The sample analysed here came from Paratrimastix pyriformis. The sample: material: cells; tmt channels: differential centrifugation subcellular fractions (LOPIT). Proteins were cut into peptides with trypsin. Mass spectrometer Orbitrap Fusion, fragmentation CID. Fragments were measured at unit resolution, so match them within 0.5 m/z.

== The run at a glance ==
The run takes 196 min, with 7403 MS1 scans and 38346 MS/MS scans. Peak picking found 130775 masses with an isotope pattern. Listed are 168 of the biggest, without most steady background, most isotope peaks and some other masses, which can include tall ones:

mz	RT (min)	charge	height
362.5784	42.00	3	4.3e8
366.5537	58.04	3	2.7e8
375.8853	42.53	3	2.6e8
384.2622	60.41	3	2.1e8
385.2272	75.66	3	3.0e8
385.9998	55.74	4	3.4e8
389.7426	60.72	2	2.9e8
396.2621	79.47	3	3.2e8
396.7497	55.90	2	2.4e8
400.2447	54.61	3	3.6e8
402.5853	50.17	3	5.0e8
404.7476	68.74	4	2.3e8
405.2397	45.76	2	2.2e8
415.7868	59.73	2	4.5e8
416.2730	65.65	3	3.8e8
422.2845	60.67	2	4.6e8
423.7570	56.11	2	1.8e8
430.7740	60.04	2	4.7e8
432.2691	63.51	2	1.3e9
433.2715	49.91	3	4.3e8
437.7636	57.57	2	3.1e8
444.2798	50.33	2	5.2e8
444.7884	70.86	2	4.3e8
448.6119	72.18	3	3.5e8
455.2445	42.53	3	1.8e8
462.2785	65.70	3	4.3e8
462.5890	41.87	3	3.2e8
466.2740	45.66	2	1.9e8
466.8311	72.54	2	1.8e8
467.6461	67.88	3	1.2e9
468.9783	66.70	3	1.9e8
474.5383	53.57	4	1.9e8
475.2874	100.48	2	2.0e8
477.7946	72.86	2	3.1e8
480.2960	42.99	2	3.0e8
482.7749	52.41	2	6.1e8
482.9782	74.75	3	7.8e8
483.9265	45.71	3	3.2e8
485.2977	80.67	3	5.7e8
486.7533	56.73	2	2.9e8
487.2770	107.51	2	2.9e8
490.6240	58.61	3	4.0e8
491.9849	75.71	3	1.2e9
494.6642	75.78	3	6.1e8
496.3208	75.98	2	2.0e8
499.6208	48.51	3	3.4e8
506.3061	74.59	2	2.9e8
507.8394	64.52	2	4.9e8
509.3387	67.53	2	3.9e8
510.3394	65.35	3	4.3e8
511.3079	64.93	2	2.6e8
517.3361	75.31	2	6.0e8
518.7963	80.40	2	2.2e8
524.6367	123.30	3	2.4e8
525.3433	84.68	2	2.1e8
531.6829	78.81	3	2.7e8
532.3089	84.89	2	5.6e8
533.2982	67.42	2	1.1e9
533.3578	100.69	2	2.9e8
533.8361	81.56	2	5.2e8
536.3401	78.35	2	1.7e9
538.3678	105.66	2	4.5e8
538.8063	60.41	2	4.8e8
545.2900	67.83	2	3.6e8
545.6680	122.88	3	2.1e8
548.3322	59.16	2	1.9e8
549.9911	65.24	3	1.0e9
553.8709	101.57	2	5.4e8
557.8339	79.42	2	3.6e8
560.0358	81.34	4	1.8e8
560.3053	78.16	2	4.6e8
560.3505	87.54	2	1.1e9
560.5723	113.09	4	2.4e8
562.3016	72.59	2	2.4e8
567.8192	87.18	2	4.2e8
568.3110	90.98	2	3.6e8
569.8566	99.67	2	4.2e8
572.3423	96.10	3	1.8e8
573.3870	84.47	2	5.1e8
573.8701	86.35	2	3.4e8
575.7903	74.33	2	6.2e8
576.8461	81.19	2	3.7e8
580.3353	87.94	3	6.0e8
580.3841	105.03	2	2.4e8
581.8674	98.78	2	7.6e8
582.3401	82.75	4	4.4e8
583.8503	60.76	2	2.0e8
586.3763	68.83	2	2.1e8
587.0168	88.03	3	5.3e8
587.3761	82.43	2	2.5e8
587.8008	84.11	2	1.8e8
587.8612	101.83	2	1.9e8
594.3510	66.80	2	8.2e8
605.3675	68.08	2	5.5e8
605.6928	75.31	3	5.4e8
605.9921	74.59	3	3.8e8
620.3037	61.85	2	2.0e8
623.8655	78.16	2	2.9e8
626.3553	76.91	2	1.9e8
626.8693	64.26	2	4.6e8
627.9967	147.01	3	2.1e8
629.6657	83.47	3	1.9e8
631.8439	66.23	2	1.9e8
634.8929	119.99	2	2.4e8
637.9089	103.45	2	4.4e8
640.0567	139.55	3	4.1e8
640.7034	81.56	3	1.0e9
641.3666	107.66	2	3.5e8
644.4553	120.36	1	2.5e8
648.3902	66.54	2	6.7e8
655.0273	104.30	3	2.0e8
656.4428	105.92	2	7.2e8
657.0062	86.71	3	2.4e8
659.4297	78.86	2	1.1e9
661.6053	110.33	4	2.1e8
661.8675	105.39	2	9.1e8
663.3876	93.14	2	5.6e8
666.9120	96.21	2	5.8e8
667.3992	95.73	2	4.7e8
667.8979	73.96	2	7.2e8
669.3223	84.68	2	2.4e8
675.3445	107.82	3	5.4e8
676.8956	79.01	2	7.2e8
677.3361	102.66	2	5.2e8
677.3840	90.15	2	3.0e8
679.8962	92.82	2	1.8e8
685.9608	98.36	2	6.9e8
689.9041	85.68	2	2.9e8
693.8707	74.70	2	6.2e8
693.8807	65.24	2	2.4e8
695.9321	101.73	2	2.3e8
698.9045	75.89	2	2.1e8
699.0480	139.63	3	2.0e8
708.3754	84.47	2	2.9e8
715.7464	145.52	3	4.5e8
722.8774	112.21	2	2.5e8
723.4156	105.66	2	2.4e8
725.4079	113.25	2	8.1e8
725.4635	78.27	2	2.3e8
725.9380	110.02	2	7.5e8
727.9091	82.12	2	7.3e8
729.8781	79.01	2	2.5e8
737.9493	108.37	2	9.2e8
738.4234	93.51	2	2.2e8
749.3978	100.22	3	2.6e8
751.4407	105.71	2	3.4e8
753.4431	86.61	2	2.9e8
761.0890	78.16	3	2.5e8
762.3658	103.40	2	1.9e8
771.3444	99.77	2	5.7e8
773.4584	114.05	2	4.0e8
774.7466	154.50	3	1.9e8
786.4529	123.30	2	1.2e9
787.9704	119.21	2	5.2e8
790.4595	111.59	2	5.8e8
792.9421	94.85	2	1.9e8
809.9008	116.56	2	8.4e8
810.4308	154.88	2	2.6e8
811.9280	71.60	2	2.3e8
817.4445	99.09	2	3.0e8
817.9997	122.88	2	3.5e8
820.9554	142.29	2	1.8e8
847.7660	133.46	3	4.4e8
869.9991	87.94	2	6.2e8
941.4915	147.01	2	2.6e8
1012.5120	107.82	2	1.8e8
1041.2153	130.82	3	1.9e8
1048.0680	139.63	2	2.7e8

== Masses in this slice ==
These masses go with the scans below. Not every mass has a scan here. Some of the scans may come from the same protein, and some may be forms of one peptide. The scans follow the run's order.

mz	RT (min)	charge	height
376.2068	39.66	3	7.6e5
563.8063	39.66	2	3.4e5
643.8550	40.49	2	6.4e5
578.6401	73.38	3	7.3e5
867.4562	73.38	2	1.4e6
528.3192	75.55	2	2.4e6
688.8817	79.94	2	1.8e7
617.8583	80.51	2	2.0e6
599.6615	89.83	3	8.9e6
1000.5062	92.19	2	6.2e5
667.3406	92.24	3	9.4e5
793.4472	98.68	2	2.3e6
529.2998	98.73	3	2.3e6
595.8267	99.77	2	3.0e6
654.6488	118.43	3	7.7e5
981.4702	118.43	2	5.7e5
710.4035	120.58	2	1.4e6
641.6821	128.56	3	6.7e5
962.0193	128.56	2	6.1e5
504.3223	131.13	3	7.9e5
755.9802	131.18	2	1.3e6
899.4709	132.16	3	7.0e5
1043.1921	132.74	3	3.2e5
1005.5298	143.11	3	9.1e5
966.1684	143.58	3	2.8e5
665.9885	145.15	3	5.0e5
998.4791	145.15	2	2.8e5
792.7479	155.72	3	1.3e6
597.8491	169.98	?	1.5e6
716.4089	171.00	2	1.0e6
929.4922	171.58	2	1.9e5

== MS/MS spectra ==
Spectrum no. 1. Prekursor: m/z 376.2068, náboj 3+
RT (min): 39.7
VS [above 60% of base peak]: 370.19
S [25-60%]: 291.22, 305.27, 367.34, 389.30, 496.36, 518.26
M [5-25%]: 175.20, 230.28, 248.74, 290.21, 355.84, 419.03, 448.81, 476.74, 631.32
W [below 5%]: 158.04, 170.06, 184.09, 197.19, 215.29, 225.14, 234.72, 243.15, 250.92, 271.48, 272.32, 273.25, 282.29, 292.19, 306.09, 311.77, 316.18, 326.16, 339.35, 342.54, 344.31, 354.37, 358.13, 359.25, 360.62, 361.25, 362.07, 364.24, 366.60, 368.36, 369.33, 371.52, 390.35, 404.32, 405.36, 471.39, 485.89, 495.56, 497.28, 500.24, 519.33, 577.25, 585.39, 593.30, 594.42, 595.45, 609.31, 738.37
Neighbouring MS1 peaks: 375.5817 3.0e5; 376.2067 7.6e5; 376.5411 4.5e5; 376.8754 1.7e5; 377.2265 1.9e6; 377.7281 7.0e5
Interpreted peaks: 175.20 (y1 +R), 290.21 (y2 +D), 389.30 (y3 +V), 518.26 (y4 +E), 631.32 (y5 +L), 367.34 (b1 +[+229.1629]-H), 496.36 (b2 +E), 248.74 (b2²⁺), 305.27 (b3²⁺ +L), 419.03 (b5²⁺ +EV), 476.74 (b6²⁺ +D), 339.35 (a1), 368.36 (b1+i), 390.35 (y3+i), 497.28 (b2+i), 519.33 (y4+i)
Suggested sequence: [+229.1629]-HELEVDR
Conf.: 0.99
Close rivals: n/a

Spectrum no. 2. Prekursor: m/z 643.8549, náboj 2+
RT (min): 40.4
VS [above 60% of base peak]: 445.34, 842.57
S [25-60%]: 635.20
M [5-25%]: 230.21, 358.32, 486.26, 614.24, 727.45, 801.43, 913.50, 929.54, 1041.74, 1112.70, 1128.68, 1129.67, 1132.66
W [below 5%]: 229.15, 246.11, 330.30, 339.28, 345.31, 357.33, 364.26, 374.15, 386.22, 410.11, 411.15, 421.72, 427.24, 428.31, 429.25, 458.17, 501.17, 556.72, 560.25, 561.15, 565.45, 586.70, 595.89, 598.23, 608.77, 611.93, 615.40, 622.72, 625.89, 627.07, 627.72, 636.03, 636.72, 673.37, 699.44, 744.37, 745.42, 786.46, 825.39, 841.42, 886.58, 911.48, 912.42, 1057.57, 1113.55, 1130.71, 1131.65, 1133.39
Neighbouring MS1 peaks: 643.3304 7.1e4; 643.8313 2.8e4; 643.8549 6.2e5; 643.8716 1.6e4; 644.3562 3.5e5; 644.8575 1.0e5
Interpreted peaks: 445.34 (y4), 560.25 (y5 +D), 673.37 (y6 +L), 801.43 (y7 +Q), 929.54 (y8 +Q), 358.32 (b1 +[+229.1629]-Q), 486.26 (b2 +Q), 614.24 (b3 +Q), 727.45 (b4 +L), 842.57 (b5 +D), 913.50 (b6 +A), 1041.74 (b7 +Q), 1112.70 (b8 +A), 229.15 (y2-NH3), 357.33 (y3-NH3), 428.31 (y4-NH3), 912.42 (y8-NH3), 825.39 (b5-NH3), 330.30 (a1), 635.20 (p-H2O²⁺), 561.15 (y5+i), 615.40 (b3+i), 1113.55 (b8+i)
Suggested sequence: [+229.1629]-QQQLDAQAR
Conf.: 0.99
Close rivals: n/a

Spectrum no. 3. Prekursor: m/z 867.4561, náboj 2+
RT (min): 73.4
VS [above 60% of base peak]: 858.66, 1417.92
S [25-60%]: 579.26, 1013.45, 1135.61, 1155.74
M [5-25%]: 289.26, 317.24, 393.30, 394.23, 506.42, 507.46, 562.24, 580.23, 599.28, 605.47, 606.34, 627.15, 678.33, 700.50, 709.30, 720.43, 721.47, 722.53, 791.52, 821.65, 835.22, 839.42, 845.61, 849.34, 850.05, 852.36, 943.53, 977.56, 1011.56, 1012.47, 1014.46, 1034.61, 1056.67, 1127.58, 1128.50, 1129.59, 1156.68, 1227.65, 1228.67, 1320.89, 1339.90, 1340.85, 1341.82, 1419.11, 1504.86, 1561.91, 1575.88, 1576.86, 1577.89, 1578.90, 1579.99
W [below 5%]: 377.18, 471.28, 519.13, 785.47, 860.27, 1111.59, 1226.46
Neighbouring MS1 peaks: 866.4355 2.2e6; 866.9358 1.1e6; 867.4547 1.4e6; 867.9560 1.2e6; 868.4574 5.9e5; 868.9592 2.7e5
Interpreted peaks: 579.26 (y5), 678.33 (y6 +V), 791.52 (y7 +I), 977.56 (y9 +GE), 1034.61 (y10 +G), 1135.61 (y11 +T), 1320.89 (y13 +GQ), 1417.92 (y14 +P), 709.30 (y14²⁺), 317.24 (b1 +[+229.1629]-S), 471.28 (b3 +PG), 599.28 (b4 +Q), 700.50 (b5 +T), 943.53 (b8 +GGE), 1056.67 (b9 +I), 1155.74 (b10 +V), 1339.90 (b12 +PS), 377.18 (y3-H2O), 562.24 (y5-NH3), 289.26 (a1), 858.66 (p-H2O²⁺), 580.23 (y5+i), 1156.68 (b10+i), 1419.11 (y14+i)
Suggested sequence: [+229.1629]-SPGQTGGEIVPSGYR
Conf.: 0.99
Close rivals: n/a

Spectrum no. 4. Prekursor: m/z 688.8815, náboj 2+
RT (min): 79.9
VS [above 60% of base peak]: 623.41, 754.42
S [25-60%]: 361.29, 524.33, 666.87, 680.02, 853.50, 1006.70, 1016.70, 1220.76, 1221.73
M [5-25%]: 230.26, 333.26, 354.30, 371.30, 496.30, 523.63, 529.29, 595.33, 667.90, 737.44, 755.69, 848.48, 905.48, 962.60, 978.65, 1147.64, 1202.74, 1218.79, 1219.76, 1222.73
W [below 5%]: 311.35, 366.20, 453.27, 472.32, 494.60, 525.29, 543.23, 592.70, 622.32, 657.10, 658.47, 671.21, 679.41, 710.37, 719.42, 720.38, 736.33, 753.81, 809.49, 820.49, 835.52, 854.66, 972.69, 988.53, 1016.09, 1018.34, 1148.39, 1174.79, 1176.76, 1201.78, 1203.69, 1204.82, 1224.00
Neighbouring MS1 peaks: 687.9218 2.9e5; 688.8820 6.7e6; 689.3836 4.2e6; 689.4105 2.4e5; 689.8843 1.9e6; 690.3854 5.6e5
Interpreted peaks: 371.30 (y3 +PVR), 472.32 (y4 +T), 529.29 (y5 +G), 754.42 (y7 +PQ), 853.50 (y8 +V), 1016.70 (y9 +Y), 361.29 (b1 +[+229.1629]-M), 524.33 (b2 +Y), 623.41 (b3 +V), 848.48 (b5 +PQ), 905.48 (b6 +G), 1006.70 (b7 +T), 1202.74 (b9 +PV), 354.30 (y3-NH3), 737.44 (y7-NH3), 835.52 (y8-H2O), 988.53 (b7-H2O), 333.26 (a1), 496.30 (a2), 595.33 (a3), 978.65 (a7), 1174.79 (a9), 680.02 (p-H2O²⁺), 525.29 (b2+i), 854.66 (y8+i), 1203.69 (b9+i)
Suggested sequence: [+229.1629]-MYVPQGTPVR
Conf.: 0.99
Close rivals: n/a

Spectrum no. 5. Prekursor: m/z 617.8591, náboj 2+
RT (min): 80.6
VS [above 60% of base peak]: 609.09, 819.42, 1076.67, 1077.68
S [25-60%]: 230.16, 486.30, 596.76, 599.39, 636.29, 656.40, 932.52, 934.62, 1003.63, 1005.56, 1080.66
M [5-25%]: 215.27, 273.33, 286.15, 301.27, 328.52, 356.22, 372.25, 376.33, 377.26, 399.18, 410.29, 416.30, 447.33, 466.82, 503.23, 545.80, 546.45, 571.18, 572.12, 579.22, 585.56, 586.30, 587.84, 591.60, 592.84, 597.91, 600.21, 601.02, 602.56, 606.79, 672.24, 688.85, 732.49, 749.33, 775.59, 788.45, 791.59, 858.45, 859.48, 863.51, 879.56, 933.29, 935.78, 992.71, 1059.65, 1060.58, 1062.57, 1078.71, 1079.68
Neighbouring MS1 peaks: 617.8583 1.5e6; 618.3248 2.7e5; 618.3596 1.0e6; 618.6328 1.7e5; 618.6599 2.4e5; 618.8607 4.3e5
Interpreted peaks: 416.30 (y4), 579.22 (y5 +Y), 636.29 (y6 +G), 749.33 (y7 +L), 863.51 (y8 +N), 934.62 (y9 +A), 301.27 (b1 +[+229.1629]-A), 372.25 (b2 +A), 486.30 (b3 +N), 599.39 (b4 +L), 656.40 (b5 +G), 819.42 (b6 +Y), 932.52 (b7 +L), 1003.63 (b8 +A), 1060.58 (b9 +G), 286.15 (y3-NH3), 399.18 (y4-NH3), 273.33 (a1), 609.09 (p-H2O²⁺), 600.21 (b4+i), 935.78 (y9+i)
Suggested sequence: [+229.1629]-AANLGYLAGR
Conf.: 0.99
Close rivals: n/a

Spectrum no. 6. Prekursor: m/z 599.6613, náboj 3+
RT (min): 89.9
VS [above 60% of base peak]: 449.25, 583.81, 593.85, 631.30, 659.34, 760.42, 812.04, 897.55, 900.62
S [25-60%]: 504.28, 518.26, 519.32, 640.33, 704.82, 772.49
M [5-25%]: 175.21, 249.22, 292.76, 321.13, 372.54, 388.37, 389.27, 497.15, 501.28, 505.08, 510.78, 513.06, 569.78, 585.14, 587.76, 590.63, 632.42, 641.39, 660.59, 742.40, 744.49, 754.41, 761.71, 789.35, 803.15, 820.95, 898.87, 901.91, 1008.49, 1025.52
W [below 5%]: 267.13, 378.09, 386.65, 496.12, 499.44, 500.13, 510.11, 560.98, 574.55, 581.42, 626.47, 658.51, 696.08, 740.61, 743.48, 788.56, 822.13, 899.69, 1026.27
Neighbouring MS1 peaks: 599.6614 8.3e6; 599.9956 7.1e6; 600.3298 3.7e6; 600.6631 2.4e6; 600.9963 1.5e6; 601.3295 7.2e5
Compared with scan 1, this peptide measures about 670.36 Da heavier. The peaks in common include scan 1's y1, y3, y4 and y5. Moved by the same mass, divided by the ion's charge: scan 1's b2²⁺ to 583.81 (b9²⁺ here), b3²⁺ to 640.33 (b10²⁺ here), b6²⁺ to 812.04 (b13²⁺ here).
Interpreted peaks: 175.21 (y1 +R), 389.27 (y3 +VD), 518.26 (y4 +E), 631.30 (y5 +L), 760.42 (y6 +E), 897.55 (y7 +H), 449.25 (y7²⁺), 1025.52 (y8 +Q), 569.78 (y9²⁺ +I), 388.37 (b2 +[+229.1629]-SA), 659.34 (b5 +LTG), 772.49 (b6 +I), 900.62 (b7 +Q), 519.32 (b8²⁺ +H), 583.81 (b9²⁺ +E), 640.33 (b10²⁺ +L), 704.82 (b11²⁺ +E), 812.04 (b13²⁺ +VD), 742.40 (y6-H2O), 1008.49 (y8-NH3), 803.15 (b13-H2O²⁺), 744.49 (a6), 501.28 (b3 or y4-NH3), 754.41 (b12²⁺ or b6-H2O), 593.85 (p-H2O³⁺), 632.42 (y5+i), 743.48 (y6-H2O+i)
Suggested sequence: [+229.1629]-SALTGIQHELEVDR
Conf.: 0.99
Close rivals: n/a

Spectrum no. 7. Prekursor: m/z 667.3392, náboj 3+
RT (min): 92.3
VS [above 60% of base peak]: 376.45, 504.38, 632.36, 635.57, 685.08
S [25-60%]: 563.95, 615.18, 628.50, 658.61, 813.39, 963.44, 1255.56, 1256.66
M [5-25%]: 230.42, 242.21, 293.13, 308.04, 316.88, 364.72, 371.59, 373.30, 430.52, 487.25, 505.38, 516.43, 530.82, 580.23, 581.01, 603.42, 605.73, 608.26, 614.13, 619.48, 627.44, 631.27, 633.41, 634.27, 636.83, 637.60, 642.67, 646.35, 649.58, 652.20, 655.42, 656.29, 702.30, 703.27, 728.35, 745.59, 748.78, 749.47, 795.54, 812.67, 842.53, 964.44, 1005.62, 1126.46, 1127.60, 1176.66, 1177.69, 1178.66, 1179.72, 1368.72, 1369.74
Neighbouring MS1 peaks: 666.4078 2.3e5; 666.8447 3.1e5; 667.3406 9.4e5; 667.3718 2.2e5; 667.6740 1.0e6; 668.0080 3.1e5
Interpreted peaks: 376.45 (y1 +K[+229.1629]), 504.38 (y2 +Q), 632.36 (y3 +Q), 316.88 (y3²⁺), 745.59 (y4 +L), 373.30 (y4²⁺), 646.35 (b4), 963.44 (b7 +DSD), 1126.46 (b8 +Y), 563.95 (b8²⁺), 1255.56 (b9 +E), 628.50 (b9²⁺), 1368.72 (b10 +L), 685.08 (b10²⁺), 748.78 (b11²⁺ +Q), 728.35 (y4-NH3), 619.48 (b9-H2O²⁺), 487.25 (a3 or y2-NH3), 505.38 (y2+i), 633.41 (y3+i), 964.44 (b7+i), 1127.60 (b8+i)
Suggested sequence: [+229.1629]-GVEMDSDYELQQK[+229.1629]
Conf.: 0.98
Close rivals: n/a

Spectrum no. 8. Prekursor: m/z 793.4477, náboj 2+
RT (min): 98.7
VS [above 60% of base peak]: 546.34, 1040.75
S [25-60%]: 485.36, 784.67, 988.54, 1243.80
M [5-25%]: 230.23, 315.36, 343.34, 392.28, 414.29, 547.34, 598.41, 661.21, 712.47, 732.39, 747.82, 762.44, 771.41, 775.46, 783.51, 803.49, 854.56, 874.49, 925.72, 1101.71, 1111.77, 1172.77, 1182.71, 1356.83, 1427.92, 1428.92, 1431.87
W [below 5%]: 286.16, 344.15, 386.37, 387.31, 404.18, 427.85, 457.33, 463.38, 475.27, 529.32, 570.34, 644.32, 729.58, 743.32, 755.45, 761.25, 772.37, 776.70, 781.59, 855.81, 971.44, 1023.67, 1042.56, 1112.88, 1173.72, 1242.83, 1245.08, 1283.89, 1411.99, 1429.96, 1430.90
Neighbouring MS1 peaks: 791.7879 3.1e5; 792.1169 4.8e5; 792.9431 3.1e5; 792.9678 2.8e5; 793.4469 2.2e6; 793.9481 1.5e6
Interpreted peaks: 404.18 (y3 +TQR), 475.27 (y4 +A), 546.34 (y5 +A), 732.39 (y7 +AD), 803.49 (y8 +A), 874.49 (y9 +A), 988.54 (y10 +N), 1101.71 (y11 +L), 1172.77 (y12 +A), 1243.80 (y13 +A), 343.34 (b1 +[+229.1629]-L), 414.29 (b2 +A), 485.36 (b3 +A), 598.41 (b4 +L), 712.47 (b5 +N), 783.51 (b6 +A), 854.56 (b7 +A), 925.72 (b8 +A), 1040.75 (b9 +D), 1111.77 (b10 +A), 1182.71 (b11 +A), 1283.89 (b12 +T), 286.16 (y2-NH3), 529.32 (y5-NH3), 644.32 (y6-NH3), 971.44 (y10-NH3), 1023.67 (b9-NH3), 315.36 (a1), 386.37 (a2), 755.45 (a6), 784.67 (p-H2O²⁺), 547.34 (y5+i), 1112.88 (b10+i), 1173.72 (y12+i)
Suggested sequence: [+229.1629]-LAALNAAADAATQR
Conf.: 0.99
Close rivals: n/a

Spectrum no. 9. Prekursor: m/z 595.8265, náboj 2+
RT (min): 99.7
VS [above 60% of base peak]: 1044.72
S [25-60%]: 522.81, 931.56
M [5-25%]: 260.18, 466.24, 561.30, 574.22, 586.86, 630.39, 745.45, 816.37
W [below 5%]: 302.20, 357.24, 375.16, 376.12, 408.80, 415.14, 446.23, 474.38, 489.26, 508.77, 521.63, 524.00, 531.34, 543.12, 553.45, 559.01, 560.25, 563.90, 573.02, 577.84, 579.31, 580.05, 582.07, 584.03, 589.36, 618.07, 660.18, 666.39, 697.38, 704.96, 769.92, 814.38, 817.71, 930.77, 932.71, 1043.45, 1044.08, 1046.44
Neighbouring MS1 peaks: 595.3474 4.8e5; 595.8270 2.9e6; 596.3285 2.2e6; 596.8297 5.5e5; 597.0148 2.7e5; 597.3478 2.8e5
Interpreted peaks: 260.18 (y2 +IQ), 375.16 (y3 +D), 446.23 (y4 +A), 561.30 (y5 +D), 531.34 (b3 +[+229.1629]-STL), 630.39 (b4 +V), 745.45 (b5 +D), 816.37 (b6 +A), 931.56 (b7 +D), 1044.72 (b8 +I), 543.12 (y5-H2O), 586.86 (p-H2O²⁺), 376.12 (y3+i), 932.71 (b7+i)
Suggested sequence: [+229.1629]-STLVDADIQ
Conf.: 0.99
Close rivals: n/a

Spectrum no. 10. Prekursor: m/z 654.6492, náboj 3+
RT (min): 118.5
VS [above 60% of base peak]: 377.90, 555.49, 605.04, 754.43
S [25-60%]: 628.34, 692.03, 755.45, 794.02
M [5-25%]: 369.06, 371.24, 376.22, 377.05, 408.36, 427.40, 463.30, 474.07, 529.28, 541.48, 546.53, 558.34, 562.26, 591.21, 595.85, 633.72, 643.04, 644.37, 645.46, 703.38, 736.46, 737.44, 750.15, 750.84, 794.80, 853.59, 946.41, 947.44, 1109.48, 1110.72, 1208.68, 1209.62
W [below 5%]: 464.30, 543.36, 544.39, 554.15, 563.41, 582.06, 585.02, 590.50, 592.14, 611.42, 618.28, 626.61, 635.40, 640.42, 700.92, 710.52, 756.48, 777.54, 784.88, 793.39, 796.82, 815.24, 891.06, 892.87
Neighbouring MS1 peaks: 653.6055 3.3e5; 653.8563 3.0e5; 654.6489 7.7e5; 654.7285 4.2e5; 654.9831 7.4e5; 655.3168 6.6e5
Compared with scan 4, the neutral mass is about 585.18 Da heavier. Recurring here: that scan's y3, y5, y7 and y8. Shifted by that mass: scan 4's b1 to 946.41 (b5 here), b2 to 1109.48 (b6 here), b3 to 1208.68 (b7 here).
Interpreted peaks: 371.24 (y3 +PVR), 529.28 (y5 +GT), 754.43 (y7 +PQ), 377.90 (y7²⁺), 853.59 (y8 +V), 427.40 (y8²⁺), 793.39 (y13²⁺), 946.41 (b5), 1109.48 (b6 +Y), 555.49 (b6²⁺), 1208.68 (b7 +V), 605.04 (b7²⁺), 736.46 (y7-H2O), 595.85 (b7-H2O²⁺), 755.45 (y7+i)
Suggested sequence: [+229.1629]-M[+15.9949]C[+57.0215]FMMYVPQGTPVR
Conf.: 0.95
Close rivals: n/a

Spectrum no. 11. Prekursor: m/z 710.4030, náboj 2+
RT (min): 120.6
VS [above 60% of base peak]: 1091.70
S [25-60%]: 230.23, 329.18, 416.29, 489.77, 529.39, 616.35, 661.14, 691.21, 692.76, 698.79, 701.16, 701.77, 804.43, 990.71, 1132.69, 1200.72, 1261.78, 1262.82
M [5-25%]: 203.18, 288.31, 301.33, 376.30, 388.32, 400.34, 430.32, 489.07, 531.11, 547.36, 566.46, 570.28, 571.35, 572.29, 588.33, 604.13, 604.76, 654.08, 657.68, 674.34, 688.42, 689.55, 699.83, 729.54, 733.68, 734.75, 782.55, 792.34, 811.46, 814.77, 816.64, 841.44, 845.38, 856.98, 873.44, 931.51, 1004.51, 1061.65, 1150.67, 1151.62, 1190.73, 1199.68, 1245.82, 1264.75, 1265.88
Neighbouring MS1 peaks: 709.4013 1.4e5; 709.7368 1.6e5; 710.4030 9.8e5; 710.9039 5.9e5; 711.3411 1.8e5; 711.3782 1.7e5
Interpreted peaks: 288.31 (y2 +IR), 416.29 (y4 +GA), 547.36 (y5 +M), 691.21 (y7 +SG), 804.43 (y8 +L), 990.71 (y9 +W), 1091.70 (y10 +T), 329.18 (b1 +[+229.1629]-V), 430.32 (b2 +T), 616.35 (b3 +W), 729.54 (b4 +L), 816.64 (b5 +S), 873.44 (b6 +G), 1004.51 (b7 +M), 1061.65 (b8 +G), 1132.69 (b9 +A), 1245.82 (b10 +I), 674.34 (y7-NH3), 301.33 (a1), 588.33 (a3), 701.77 (p-H2O²⁺)
Suggested sequence: [+229.1629]-VTWLSGMGAIR
Conf.: 0.99
Close rivals: n/a

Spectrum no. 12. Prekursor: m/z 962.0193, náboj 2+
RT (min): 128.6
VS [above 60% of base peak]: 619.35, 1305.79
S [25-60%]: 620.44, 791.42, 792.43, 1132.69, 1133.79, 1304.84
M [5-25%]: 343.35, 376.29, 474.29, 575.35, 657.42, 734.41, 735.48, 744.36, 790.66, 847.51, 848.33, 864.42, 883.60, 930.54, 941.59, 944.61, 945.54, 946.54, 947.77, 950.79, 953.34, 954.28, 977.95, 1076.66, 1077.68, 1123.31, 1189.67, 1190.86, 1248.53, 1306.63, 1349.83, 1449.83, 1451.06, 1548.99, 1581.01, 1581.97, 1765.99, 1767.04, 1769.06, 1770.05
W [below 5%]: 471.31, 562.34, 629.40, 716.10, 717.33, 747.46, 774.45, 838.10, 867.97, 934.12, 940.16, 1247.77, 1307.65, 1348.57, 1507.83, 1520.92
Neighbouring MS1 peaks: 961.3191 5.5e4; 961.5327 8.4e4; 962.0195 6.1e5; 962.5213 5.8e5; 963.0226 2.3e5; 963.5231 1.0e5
Interpreted peaks: 376.29 (y1 +K[+229.1629]), 562.34 (y2 +W), 619.35 (y3 +G), 734.41 (y4 +D), 847.51 (y5 +L), 946.54 (y6 +V), 1132.69 (y8 +GE), 1247.77 (y9 +D), 1348.57 (y10 +T), 1449.83 (y11 +T), 343.35 (b1 +[+229.1629]-L), 474.29 (b2 +M), 575.35 (b3 +T), 791.42 (b5 +TD), 1076.66 (b8 +GEV), 1189.67 (b9 +L), 1304.84 (b10 +D), 717.33 (y4-NH3), 953.34 (p-H2O²⁺), 620.44 (y3+i), 735.48 (y4+i), 1190.86 (b9+i)
Suggested sequence: [+229.1629]-LMTTDGEVLDGWK[+229.1629]
Conf.: 0.99
Close rivals: n/a

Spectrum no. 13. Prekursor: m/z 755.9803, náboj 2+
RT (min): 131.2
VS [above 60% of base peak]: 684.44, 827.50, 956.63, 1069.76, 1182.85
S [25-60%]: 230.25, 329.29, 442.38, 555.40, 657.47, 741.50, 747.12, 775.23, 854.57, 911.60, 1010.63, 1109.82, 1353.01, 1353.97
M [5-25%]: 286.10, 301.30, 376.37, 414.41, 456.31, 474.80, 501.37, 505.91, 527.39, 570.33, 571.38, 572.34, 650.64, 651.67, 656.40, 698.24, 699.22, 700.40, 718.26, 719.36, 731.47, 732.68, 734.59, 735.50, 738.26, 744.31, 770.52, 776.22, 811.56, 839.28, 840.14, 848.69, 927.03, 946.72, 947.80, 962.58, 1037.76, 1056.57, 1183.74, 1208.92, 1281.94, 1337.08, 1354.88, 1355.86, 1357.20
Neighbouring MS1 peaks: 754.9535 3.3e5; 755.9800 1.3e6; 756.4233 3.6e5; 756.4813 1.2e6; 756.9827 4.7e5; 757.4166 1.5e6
Interpreted peaks: 501.37 (y4), 657.47 (y6 +GV), 770.52 (y7 +I), 827.50 (y8 +G), 956.63 (y9 +E), 1069.76 (y10 +L), 1182.85 (y11 +L), 329.29 (b1 +[+229.1629]-V), 442.38 (b2 +L), 555.40 (b3 +L), 684.44 (b4 +E), 741.50 (b5 +G), 854.57 (b6 +I), 911.60 (b7 +G), 1010.63 (b8 +V), 1109.82 (b9 +V), 1208.92 (b10 +V), 1337.08 (b11 +Q), 286.10 (y2-NH3), 301.30 (a1), 527.39 (a3), 656.40 (a4), 747.12 (p-H2O²⁺), 1183.74 (y11+i)
Suggested sequence: [+229.1629]-VLLEGIGVVVQR
Conf.: 0.99
Close rivals: n/a

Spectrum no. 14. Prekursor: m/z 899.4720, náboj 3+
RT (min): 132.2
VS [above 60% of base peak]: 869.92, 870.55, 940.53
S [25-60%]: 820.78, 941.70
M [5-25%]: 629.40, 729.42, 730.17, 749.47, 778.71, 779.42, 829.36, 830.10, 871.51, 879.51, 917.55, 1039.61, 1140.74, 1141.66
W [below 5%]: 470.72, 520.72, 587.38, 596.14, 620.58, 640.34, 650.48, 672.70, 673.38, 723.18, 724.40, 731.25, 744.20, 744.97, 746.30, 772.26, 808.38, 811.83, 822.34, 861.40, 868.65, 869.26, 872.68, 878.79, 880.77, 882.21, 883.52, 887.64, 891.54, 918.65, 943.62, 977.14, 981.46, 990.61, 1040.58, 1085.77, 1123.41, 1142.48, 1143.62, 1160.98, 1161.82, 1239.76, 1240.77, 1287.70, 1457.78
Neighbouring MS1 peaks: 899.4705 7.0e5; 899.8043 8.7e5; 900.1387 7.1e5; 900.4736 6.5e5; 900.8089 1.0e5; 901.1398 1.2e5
Interpreted peaks: 629.40 (y6), 940.53 (y9 +PVD), 1039.61 (y10 +V), 1140.74 (y11 +T), 1239.76 (y12 +V), 620.58 (y12²⁺), 650.48 (b4), 749.47 (b5 +V), 917.55 (b7 +PA), 1457.78 (b13), 729.42 (b13²⁺), 778.71 (b14²⁺ +V), 820.78 (b15-H2O²⁺), 869.92 (b16-H2O²⁺), 941.70 (y9+i), 1040.58 (y10+i), 1141.66 (y11+i), 1240.77 (y12+i)
Suggested sequence: [+229.1629]-GTMMVPAPASDGLVTVPVDPAAQSR
Conf.: 0.90
Close rivals: n/a

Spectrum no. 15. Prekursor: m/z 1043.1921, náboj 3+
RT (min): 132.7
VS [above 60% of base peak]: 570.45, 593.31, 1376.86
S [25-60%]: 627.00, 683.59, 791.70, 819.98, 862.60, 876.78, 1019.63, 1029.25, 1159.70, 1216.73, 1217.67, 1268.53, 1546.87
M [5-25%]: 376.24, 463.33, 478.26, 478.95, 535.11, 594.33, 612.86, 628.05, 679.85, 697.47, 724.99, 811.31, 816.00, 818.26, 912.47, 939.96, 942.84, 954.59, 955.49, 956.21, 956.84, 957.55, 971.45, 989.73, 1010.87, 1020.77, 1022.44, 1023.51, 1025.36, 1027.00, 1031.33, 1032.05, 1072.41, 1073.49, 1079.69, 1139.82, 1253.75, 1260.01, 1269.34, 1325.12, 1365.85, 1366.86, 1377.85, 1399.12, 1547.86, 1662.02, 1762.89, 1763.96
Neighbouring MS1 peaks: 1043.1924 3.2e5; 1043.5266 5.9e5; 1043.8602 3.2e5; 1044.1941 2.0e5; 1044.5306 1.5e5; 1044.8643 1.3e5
Interpreted peaks: 376.24 (y1 +K[+229.1629]), 463.33 (y2 +S), 697.47 (y4 +SF), 971.45 (y6 +C[+57.0215]N), 1072.41 (y7 +T), 1159.70 (y8 +S), 1216.73 (y9 +G), 1546.87 (y12 +GLC[+57.0215]), 1662.02 (y13 +D), 1762.89 (y14 +T), 1268.53 (y21²⁺), 1399.12 (y23²⁺ +FD), 593.31 (b3 +[+229.1629]-TFD), 535.11 (b7²⁺), 1139.82 (b8 +A), 570.45 (b8²⁺), 627.00 (b9²⁺ +I), 1365.85 (b10 +I), 683.59 (b10²⁺), 791.70 (b12²⁺ +TD), 819.98 (b13²⁺ +G), 876.78 (b14²⁺ +L), 956.84 (b15²⁺ +C[+57.0215]), 954.59 (y6-NH3), 1019.63 (b17-H2O²⁺), 478.26 (b2 or b6²⁺), 1376.86 (b23²⁺ or y10), 594.33 (b3+i), 1217.67 (y9+i), 1547.86 (y12+i), 1763.96 (y14+i)
Suggested sequence: [+229.1629]-TFDPQHLAIITDGLC[+57.0215]GSTC[+57.0215]NSFSK[+229.1629]
Conf.: 0.99
Close rivals: n/a

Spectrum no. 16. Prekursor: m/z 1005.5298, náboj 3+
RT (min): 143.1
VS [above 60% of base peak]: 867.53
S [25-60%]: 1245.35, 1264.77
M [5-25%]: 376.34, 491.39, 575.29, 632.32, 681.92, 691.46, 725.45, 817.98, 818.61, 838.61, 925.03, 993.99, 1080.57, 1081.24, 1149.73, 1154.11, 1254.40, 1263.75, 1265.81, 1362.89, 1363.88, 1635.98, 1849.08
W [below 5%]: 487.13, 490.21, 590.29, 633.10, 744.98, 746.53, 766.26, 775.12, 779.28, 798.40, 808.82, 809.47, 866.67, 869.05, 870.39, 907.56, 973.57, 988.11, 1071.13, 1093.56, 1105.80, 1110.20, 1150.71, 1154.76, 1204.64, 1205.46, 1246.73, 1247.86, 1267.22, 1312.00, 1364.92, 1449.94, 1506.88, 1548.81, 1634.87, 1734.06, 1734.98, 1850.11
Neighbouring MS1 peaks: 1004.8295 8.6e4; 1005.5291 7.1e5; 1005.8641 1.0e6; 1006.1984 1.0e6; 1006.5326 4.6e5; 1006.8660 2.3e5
Interpreted peaks: 376.34 (y1 +K[+229.1629]), 491.39 (y2 +D), 691.46 (y4 +TV), 907.56 (b7), 1093.56 (b9 +GE), 1362.89 (b12 +GLV), 681.92 (b12²⁺), 1449.94 (b13 +S), 725.45 (b13²⁺), 1506.88 (b14 +G), 1634.87 (b15 +Q), 1734.06 (b16 +V), 867.53 (b16²⁺), 1849.08 (b17 +D), 925.03 (b17²⁺), 1246.73 (b11-NH3), 1080.57 (b20²⁺ or y19-H2O²⁺), 1247.86 (b11-NH3+i), 1363.88 (b12+i), 1734.98 (b16+i), 1850.11 (b17+i)
Suggested sequence: [+229.1629]-IDASYGAGEGLVSGQVDPDVYTVDK[+229.1629] as its M+1 isotope
Conf.: 0.90
Close rivals: n/a

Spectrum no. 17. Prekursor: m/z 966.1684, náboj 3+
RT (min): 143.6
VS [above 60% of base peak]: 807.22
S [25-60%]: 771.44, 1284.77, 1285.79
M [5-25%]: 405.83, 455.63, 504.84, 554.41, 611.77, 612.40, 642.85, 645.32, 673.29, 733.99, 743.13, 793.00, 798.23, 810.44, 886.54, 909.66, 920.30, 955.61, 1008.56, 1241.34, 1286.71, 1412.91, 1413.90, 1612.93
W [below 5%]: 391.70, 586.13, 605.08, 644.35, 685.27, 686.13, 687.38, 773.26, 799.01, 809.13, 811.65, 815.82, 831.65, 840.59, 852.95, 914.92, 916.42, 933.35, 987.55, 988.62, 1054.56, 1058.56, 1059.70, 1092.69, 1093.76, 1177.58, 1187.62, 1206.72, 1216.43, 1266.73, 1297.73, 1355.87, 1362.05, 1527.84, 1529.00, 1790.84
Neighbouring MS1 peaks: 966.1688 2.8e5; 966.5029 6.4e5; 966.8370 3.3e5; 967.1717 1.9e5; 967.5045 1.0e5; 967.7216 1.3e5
Interpreted peaks: 645.32 (y5), 886.54 (y7 +IQ), 987.55 (y8 +T), 1058.56 (y9 +A), 1187.62 (y10 +E), 1284.77 (y11 +P), 642.85 (y11²⁺), 1355.87 (y12 +A), 1412.91 (y13 +G), 1527.84 (y14 +D), 673.29 (b4), 810.44 (b5 +H), 405.83 (b5²⁺), 909.66 (b6 +V), 455.63 (b6²⁺), 1008.56 (b7 +V), 504.84 (b7²⁺), 554.41 (b8²⁺ +V), 611.77 (b9²⁺ +D), 743.13 (b11²⁺ +FD), 1612.93 (b13 +GA), 807.22 (b13²⁺), 920.30 (b15²⁺ +PE), 955.61 (b16²⁺ +A), 1362.05 (b23²⁺), 1266.73 (y11-H2O), 771.44 (b12²⁺ or y21³⁺), 1285.79 (y11+i), 1413.90 (y13+i), 1529.00 (y14+i)
Suggested sequence: [+229.1629]-IENSHVVVDFDGAPEATIQDLLER
Conf.: 0.99
Close rivals: n/a

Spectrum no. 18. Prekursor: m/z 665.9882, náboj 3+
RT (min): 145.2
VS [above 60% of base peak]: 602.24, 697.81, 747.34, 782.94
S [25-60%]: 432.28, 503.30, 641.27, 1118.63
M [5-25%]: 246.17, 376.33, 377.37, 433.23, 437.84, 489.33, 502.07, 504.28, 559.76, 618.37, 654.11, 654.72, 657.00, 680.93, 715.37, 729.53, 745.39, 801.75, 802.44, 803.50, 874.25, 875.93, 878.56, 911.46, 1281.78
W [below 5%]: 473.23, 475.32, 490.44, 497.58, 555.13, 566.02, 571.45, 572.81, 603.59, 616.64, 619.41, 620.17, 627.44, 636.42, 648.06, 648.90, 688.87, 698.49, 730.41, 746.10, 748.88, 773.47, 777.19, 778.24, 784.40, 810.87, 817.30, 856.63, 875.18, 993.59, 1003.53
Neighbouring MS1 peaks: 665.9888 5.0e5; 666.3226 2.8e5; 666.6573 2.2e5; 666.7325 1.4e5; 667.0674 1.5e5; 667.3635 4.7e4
Interpreted peaks: 246.17 (y2 +AR), 432.28 (y3 +W), 503.30 (y4 +A), 602.24 (y5 +V), 715.37 (y6 +I), 878.56 (y7 +Y), 993.59 (y8 +D), 497.58 (y8²⁺), 654.72 (y11²⁺ +DAE), 874.25 (b6), 1003.53 (b7 +E), 1118.63 (b8 +D), 559.76 (b8²⁺), 1281.78 (b9 +Y), 641.27 (b9²⁺), 697.81 (b10²⁺ +I), 747.34 (b11²⁺ +V), 782.94 (b12²⁺ +A), 875.93 (b13²⁺ +W), 911.46 (b14²⁺ +A), 433.23 (y3+i), 504.28 (y4+i), 875.18 (b6+i)
Suggested sequence: [+229.1629]-DLDDDAEDYIVAWAR
Conf.: 0.99
Close rivals: n/a

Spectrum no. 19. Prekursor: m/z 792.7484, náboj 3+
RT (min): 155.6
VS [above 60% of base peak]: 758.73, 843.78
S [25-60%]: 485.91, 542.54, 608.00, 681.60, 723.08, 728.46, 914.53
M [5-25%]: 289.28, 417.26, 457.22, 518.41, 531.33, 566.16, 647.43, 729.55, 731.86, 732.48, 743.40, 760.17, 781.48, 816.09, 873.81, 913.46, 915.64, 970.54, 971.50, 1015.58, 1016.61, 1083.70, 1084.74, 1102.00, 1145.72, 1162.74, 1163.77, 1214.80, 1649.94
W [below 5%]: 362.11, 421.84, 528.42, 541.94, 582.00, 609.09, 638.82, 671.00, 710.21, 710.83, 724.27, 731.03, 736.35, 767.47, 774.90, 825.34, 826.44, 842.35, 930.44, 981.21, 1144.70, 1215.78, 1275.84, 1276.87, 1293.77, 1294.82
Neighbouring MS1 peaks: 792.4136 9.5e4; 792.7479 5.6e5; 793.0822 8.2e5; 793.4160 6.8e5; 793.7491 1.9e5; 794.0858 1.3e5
Interpreted peaks: 289.28 (y2 +NR), 417.26 (y3 +Q), 518.41 (y4 +T), 728.46 (y6 +PL), 914.53 (y8 +AD), 1015.58 (y9 +T), 1162.74 (y10 +F), 582.00 (y10²⁺), 1293.77 (y11 +M), 647.43 (y11²⁺), 531.33 (b3 +[+229.1629]-MVA), 743.40 (b5 +PD), 913.46 (b7 +VA), 970.54 (b8 +G), 485.91 (b8²⁺), 1083.70 (b9 +I), 542.54 (b9²⁺), 1214.80 (b10 +M), 608.00 (b10²⁺), 681.60 (b11²⁺ +F), 731.86 (b12²⁺ +T), 767.47 (b13²⁺ +A), 873.81 (b15²⁺ +DP), 826.44 (y7-NH3), 1144.70 (y10-H2O), 723.08 (b12-H2O²⁺), 758.73 (b13-H2O²⁺), 816.09 (b14-H2O²⁺), 729.55 (y6+i), 915.64 (y8+i), 971.50 (b8+i), 1016.61 (y9+i), 1084.74 (b9+i), 1215.78 (b10+i), 1294.82 (y11+i)
Suggested sequence: [+229.1629]-MVAPDVAGIMFTADPLTQNR
Conf.: 0.99
Close rivals: n/a

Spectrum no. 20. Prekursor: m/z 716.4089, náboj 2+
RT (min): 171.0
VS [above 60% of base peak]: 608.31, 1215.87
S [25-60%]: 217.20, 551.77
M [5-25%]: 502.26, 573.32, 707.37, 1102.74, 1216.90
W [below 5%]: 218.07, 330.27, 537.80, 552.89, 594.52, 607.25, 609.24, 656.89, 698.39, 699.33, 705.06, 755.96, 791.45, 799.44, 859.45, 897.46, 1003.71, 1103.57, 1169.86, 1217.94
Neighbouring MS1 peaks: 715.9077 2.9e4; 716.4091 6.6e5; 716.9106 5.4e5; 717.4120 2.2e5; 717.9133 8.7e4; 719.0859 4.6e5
Interpreted peaks: 217.20 (y2 +PT), 330.27 (y3 +I), 859.45 (y8), 573.32 (b3 +[+229.1629]-FPV), 799.44 (b5 +PE), 1003.71 (b7 +GF), 1102.74 (b8 +V), 1215.87 (b9 +I), 707.37 (p-H2O²⁺), 1103.57 (b8+i), 1216.90 (b9+i)
Suggested sequence: [+229.1629]-FPVPEGFVIPT
Conf.: 0.99
Close rivals: n/a

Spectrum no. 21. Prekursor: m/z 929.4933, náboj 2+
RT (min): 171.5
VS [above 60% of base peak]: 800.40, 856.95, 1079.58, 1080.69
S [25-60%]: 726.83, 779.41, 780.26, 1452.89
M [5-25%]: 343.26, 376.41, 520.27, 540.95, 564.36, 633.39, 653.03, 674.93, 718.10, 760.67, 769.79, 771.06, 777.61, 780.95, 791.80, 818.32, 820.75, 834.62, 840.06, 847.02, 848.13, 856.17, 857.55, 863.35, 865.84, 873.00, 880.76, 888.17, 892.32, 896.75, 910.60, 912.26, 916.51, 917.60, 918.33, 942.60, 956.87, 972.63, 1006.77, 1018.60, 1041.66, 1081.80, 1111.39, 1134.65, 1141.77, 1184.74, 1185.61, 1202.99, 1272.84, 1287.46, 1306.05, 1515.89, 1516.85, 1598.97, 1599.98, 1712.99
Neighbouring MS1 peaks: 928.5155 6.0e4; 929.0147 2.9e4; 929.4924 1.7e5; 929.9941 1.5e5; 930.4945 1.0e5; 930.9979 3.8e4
Interpreted peaks: 779.41 (y6), 942.60 (y7 +Y), 1515.89 (y12), 343.26 (b1 +[+229.1629]-I), 916.51 (b6), 1079.58 (b7 +Y), 1598.97 (b11), 1080.69 (b7+i)
Suggested sequence: [+229.1629]-IPSFNQYPQFFLQ
Conf.: 0.45
Close rivals: anything else 0.55

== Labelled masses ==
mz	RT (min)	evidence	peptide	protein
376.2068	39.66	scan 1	[+229.1629]-HELEVDR	Cofilin (A0ABQ8UTA7)
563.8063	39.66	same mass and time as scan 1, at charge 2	[+229.1629]-HELEVDR	Cofilin (A0ABQ8UTA7)
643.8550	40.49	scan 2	[+229.1629]-QQQLDAQAR	Phosphoenolpyruvate synthase (A0ABQ8UFK7)
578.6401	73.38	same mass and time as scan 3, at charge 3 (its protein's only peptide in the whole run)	[+229.1629]-SPGQTGGEIVPSGYR	Nuclear export mediator factor NEMF (A0ABQ8U9C9) (rests on one peptide)
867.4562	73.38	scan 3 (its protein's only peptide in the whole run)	[+229.1629]-SPGQTGGEIVPSGYR	Nuclear export mediator factor NEMF (A0ABQ8U9C9) (rests on one peptide)
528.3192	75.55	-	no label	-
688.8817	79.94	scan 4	[+229.1629]-MYVPQGTPVR	Cofilin (A0ABQ8UTA7)
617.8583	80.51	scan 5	[+229.1629]-AANLGYLAGR	Phosphoenolpyruvate synthase (A0ABQ8UFK7)
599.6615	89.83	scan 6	[+229.1629]-SALTGIQHELEVDR	Cofilin (A0ABQ8UTA7)
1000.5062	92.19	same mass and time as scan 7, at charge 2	[+229.1629]-GVEMDSDYELQQK[+229.1629]	Maltase 1 (A0ABQ8UY51)
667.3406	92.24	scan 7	[+229.1629]-GVEMDSDYELQQK[+229.1629]	Maltase 1 (A0ABQ8UY51)
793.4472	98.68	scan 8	[+229.1629]-LAALNAAADAATQR	Phosphoenolpyruvate synthase (A0ABQ8UFK7)
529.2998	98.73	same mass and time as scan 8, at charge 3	[+229.1629]-LAALNAAADAATQR	Phosphoenolpyruvate synthase (A0ABQ8UFK7)
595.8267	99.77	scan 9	[+229.1629]-STLVDADIQ	Cofilin (A0ABQ8UTA7)
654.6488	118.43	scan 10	[+229.1629]-M[+15.9949]C[+57.0215]FMMYVPQGTPVR	Cofilin (A0ABQ8UTA7)
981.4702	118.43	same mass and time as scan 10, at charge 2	[+229.1629]-M[+15.9949]C[+57.0215]FMMYVPQGTPVR	Cofilin (A0ABQ8UTA7)
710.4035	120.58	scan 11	[+229.1629]-VTWLSGMGAIR	Phosphoenolpyruvate synthase (A0ABQ8UFK7)
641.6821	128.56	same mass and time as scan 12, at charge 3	[+229.1629]-LMTTDGEVLDGWK[+229.1629]	Phosphoenolpyruvate synthase (A0ABQ8UFK7)
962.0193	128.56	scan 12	[+229.1629]-LMTTDGEVLDGWK[+229.1629]	Phosphoenolpyruvate synthase (A0ABQ8UFK7)
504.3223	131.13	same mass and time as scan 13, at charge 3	[+229.1629]-VLLEGIGVVVQR	Phosphoenolpyruvate synthase (A0ABQ8UFK7)
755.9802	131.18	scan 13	[+229.1629]-VLLEGIGVVVQR	Phosphoenolpyruvate synthase (A0ABQ8UFK7)
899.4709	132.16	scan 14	[+229.1629]-GTMMVPAPASDGLVTVPVDPAAQSR	Phosphoenolpyruvate synthase (A0ABQ8UFK7)
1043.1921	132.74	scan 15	[+229.1629]-TFDPQHLAIITDGLC[+57.0215]GSTC[+57.0215]NSFSK[+229.1629]	Maltase 1 (A0ABQ8UY51)
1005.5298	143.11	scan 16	[+229.1629]-IDASYGAGEGLVSGQVDPDVYTVDK[+229.1629] as its M+1 isotope	Phosphoenolpyruvate synthase (A0ABQ8UFK7)
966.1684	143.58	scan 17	[+229.1629]-IENSHVVVDFDGAPEATIQDLLER	Cofilin (A0ABQ8UTA7)
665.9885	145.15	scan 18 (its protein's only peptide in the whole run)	[+229.1629]-DLDDDAEDYIVAWAR	Uncharacterized protein (A0ABQ8ULP8) (rests on one peptide)
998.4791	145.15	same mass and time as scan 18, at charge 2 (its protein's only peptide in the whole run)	[+229.1629]-DLDDDAEDYIVAWAR	Uncharacterized protein (A0ABQ8ULP8) (rests on one peptide)
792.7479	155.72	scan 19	[+229.1629]-MVAPDVAGIMFTADPLTQNR	Phosphoenolpyruvate synthase (A0ABQ8UFK7)
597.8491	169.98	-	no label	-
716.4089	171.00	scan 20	[+229.1629]-FPVPEGFVIPT	Phosphoenolpyruvate synthase (A0ABQ8UFK7)
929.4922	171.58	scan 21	[+229.1629]-IPSFNQYPQFFLQ (only a guess)	Maltase 1 (A0ABQ8UY51), if the peptide is right

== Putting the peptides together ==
- Scans 1, 4, 6, 9, 10 and 17: 6 peptides of Cofilin (PAPYR_2165, A0ABQ8UTA7). These scans cover residues 32-55, 81-94 and 108-130 of its 140 residues.
- Scans 2, 5, 8, 11, 12, 13, 14, 16, 19 and 20: 10 peptides of Phosphoenolpyruvate synthase (PAPYR_7372, A0ABQ8UFK7). These scans cover residues 19-39, 170-201, 206-230, 244-268, 1098-1111, 1123-1133, 1225-1233 and 1240-1252 of its 2115 residues.
- Scans 7 and 15: 2 peptides of Maltase 1 (PAPYR_929, A0ABQ8UY51). These scans cover residues 115-127 and 500-523 of its 1672 residues. Scan 21 may belong here too.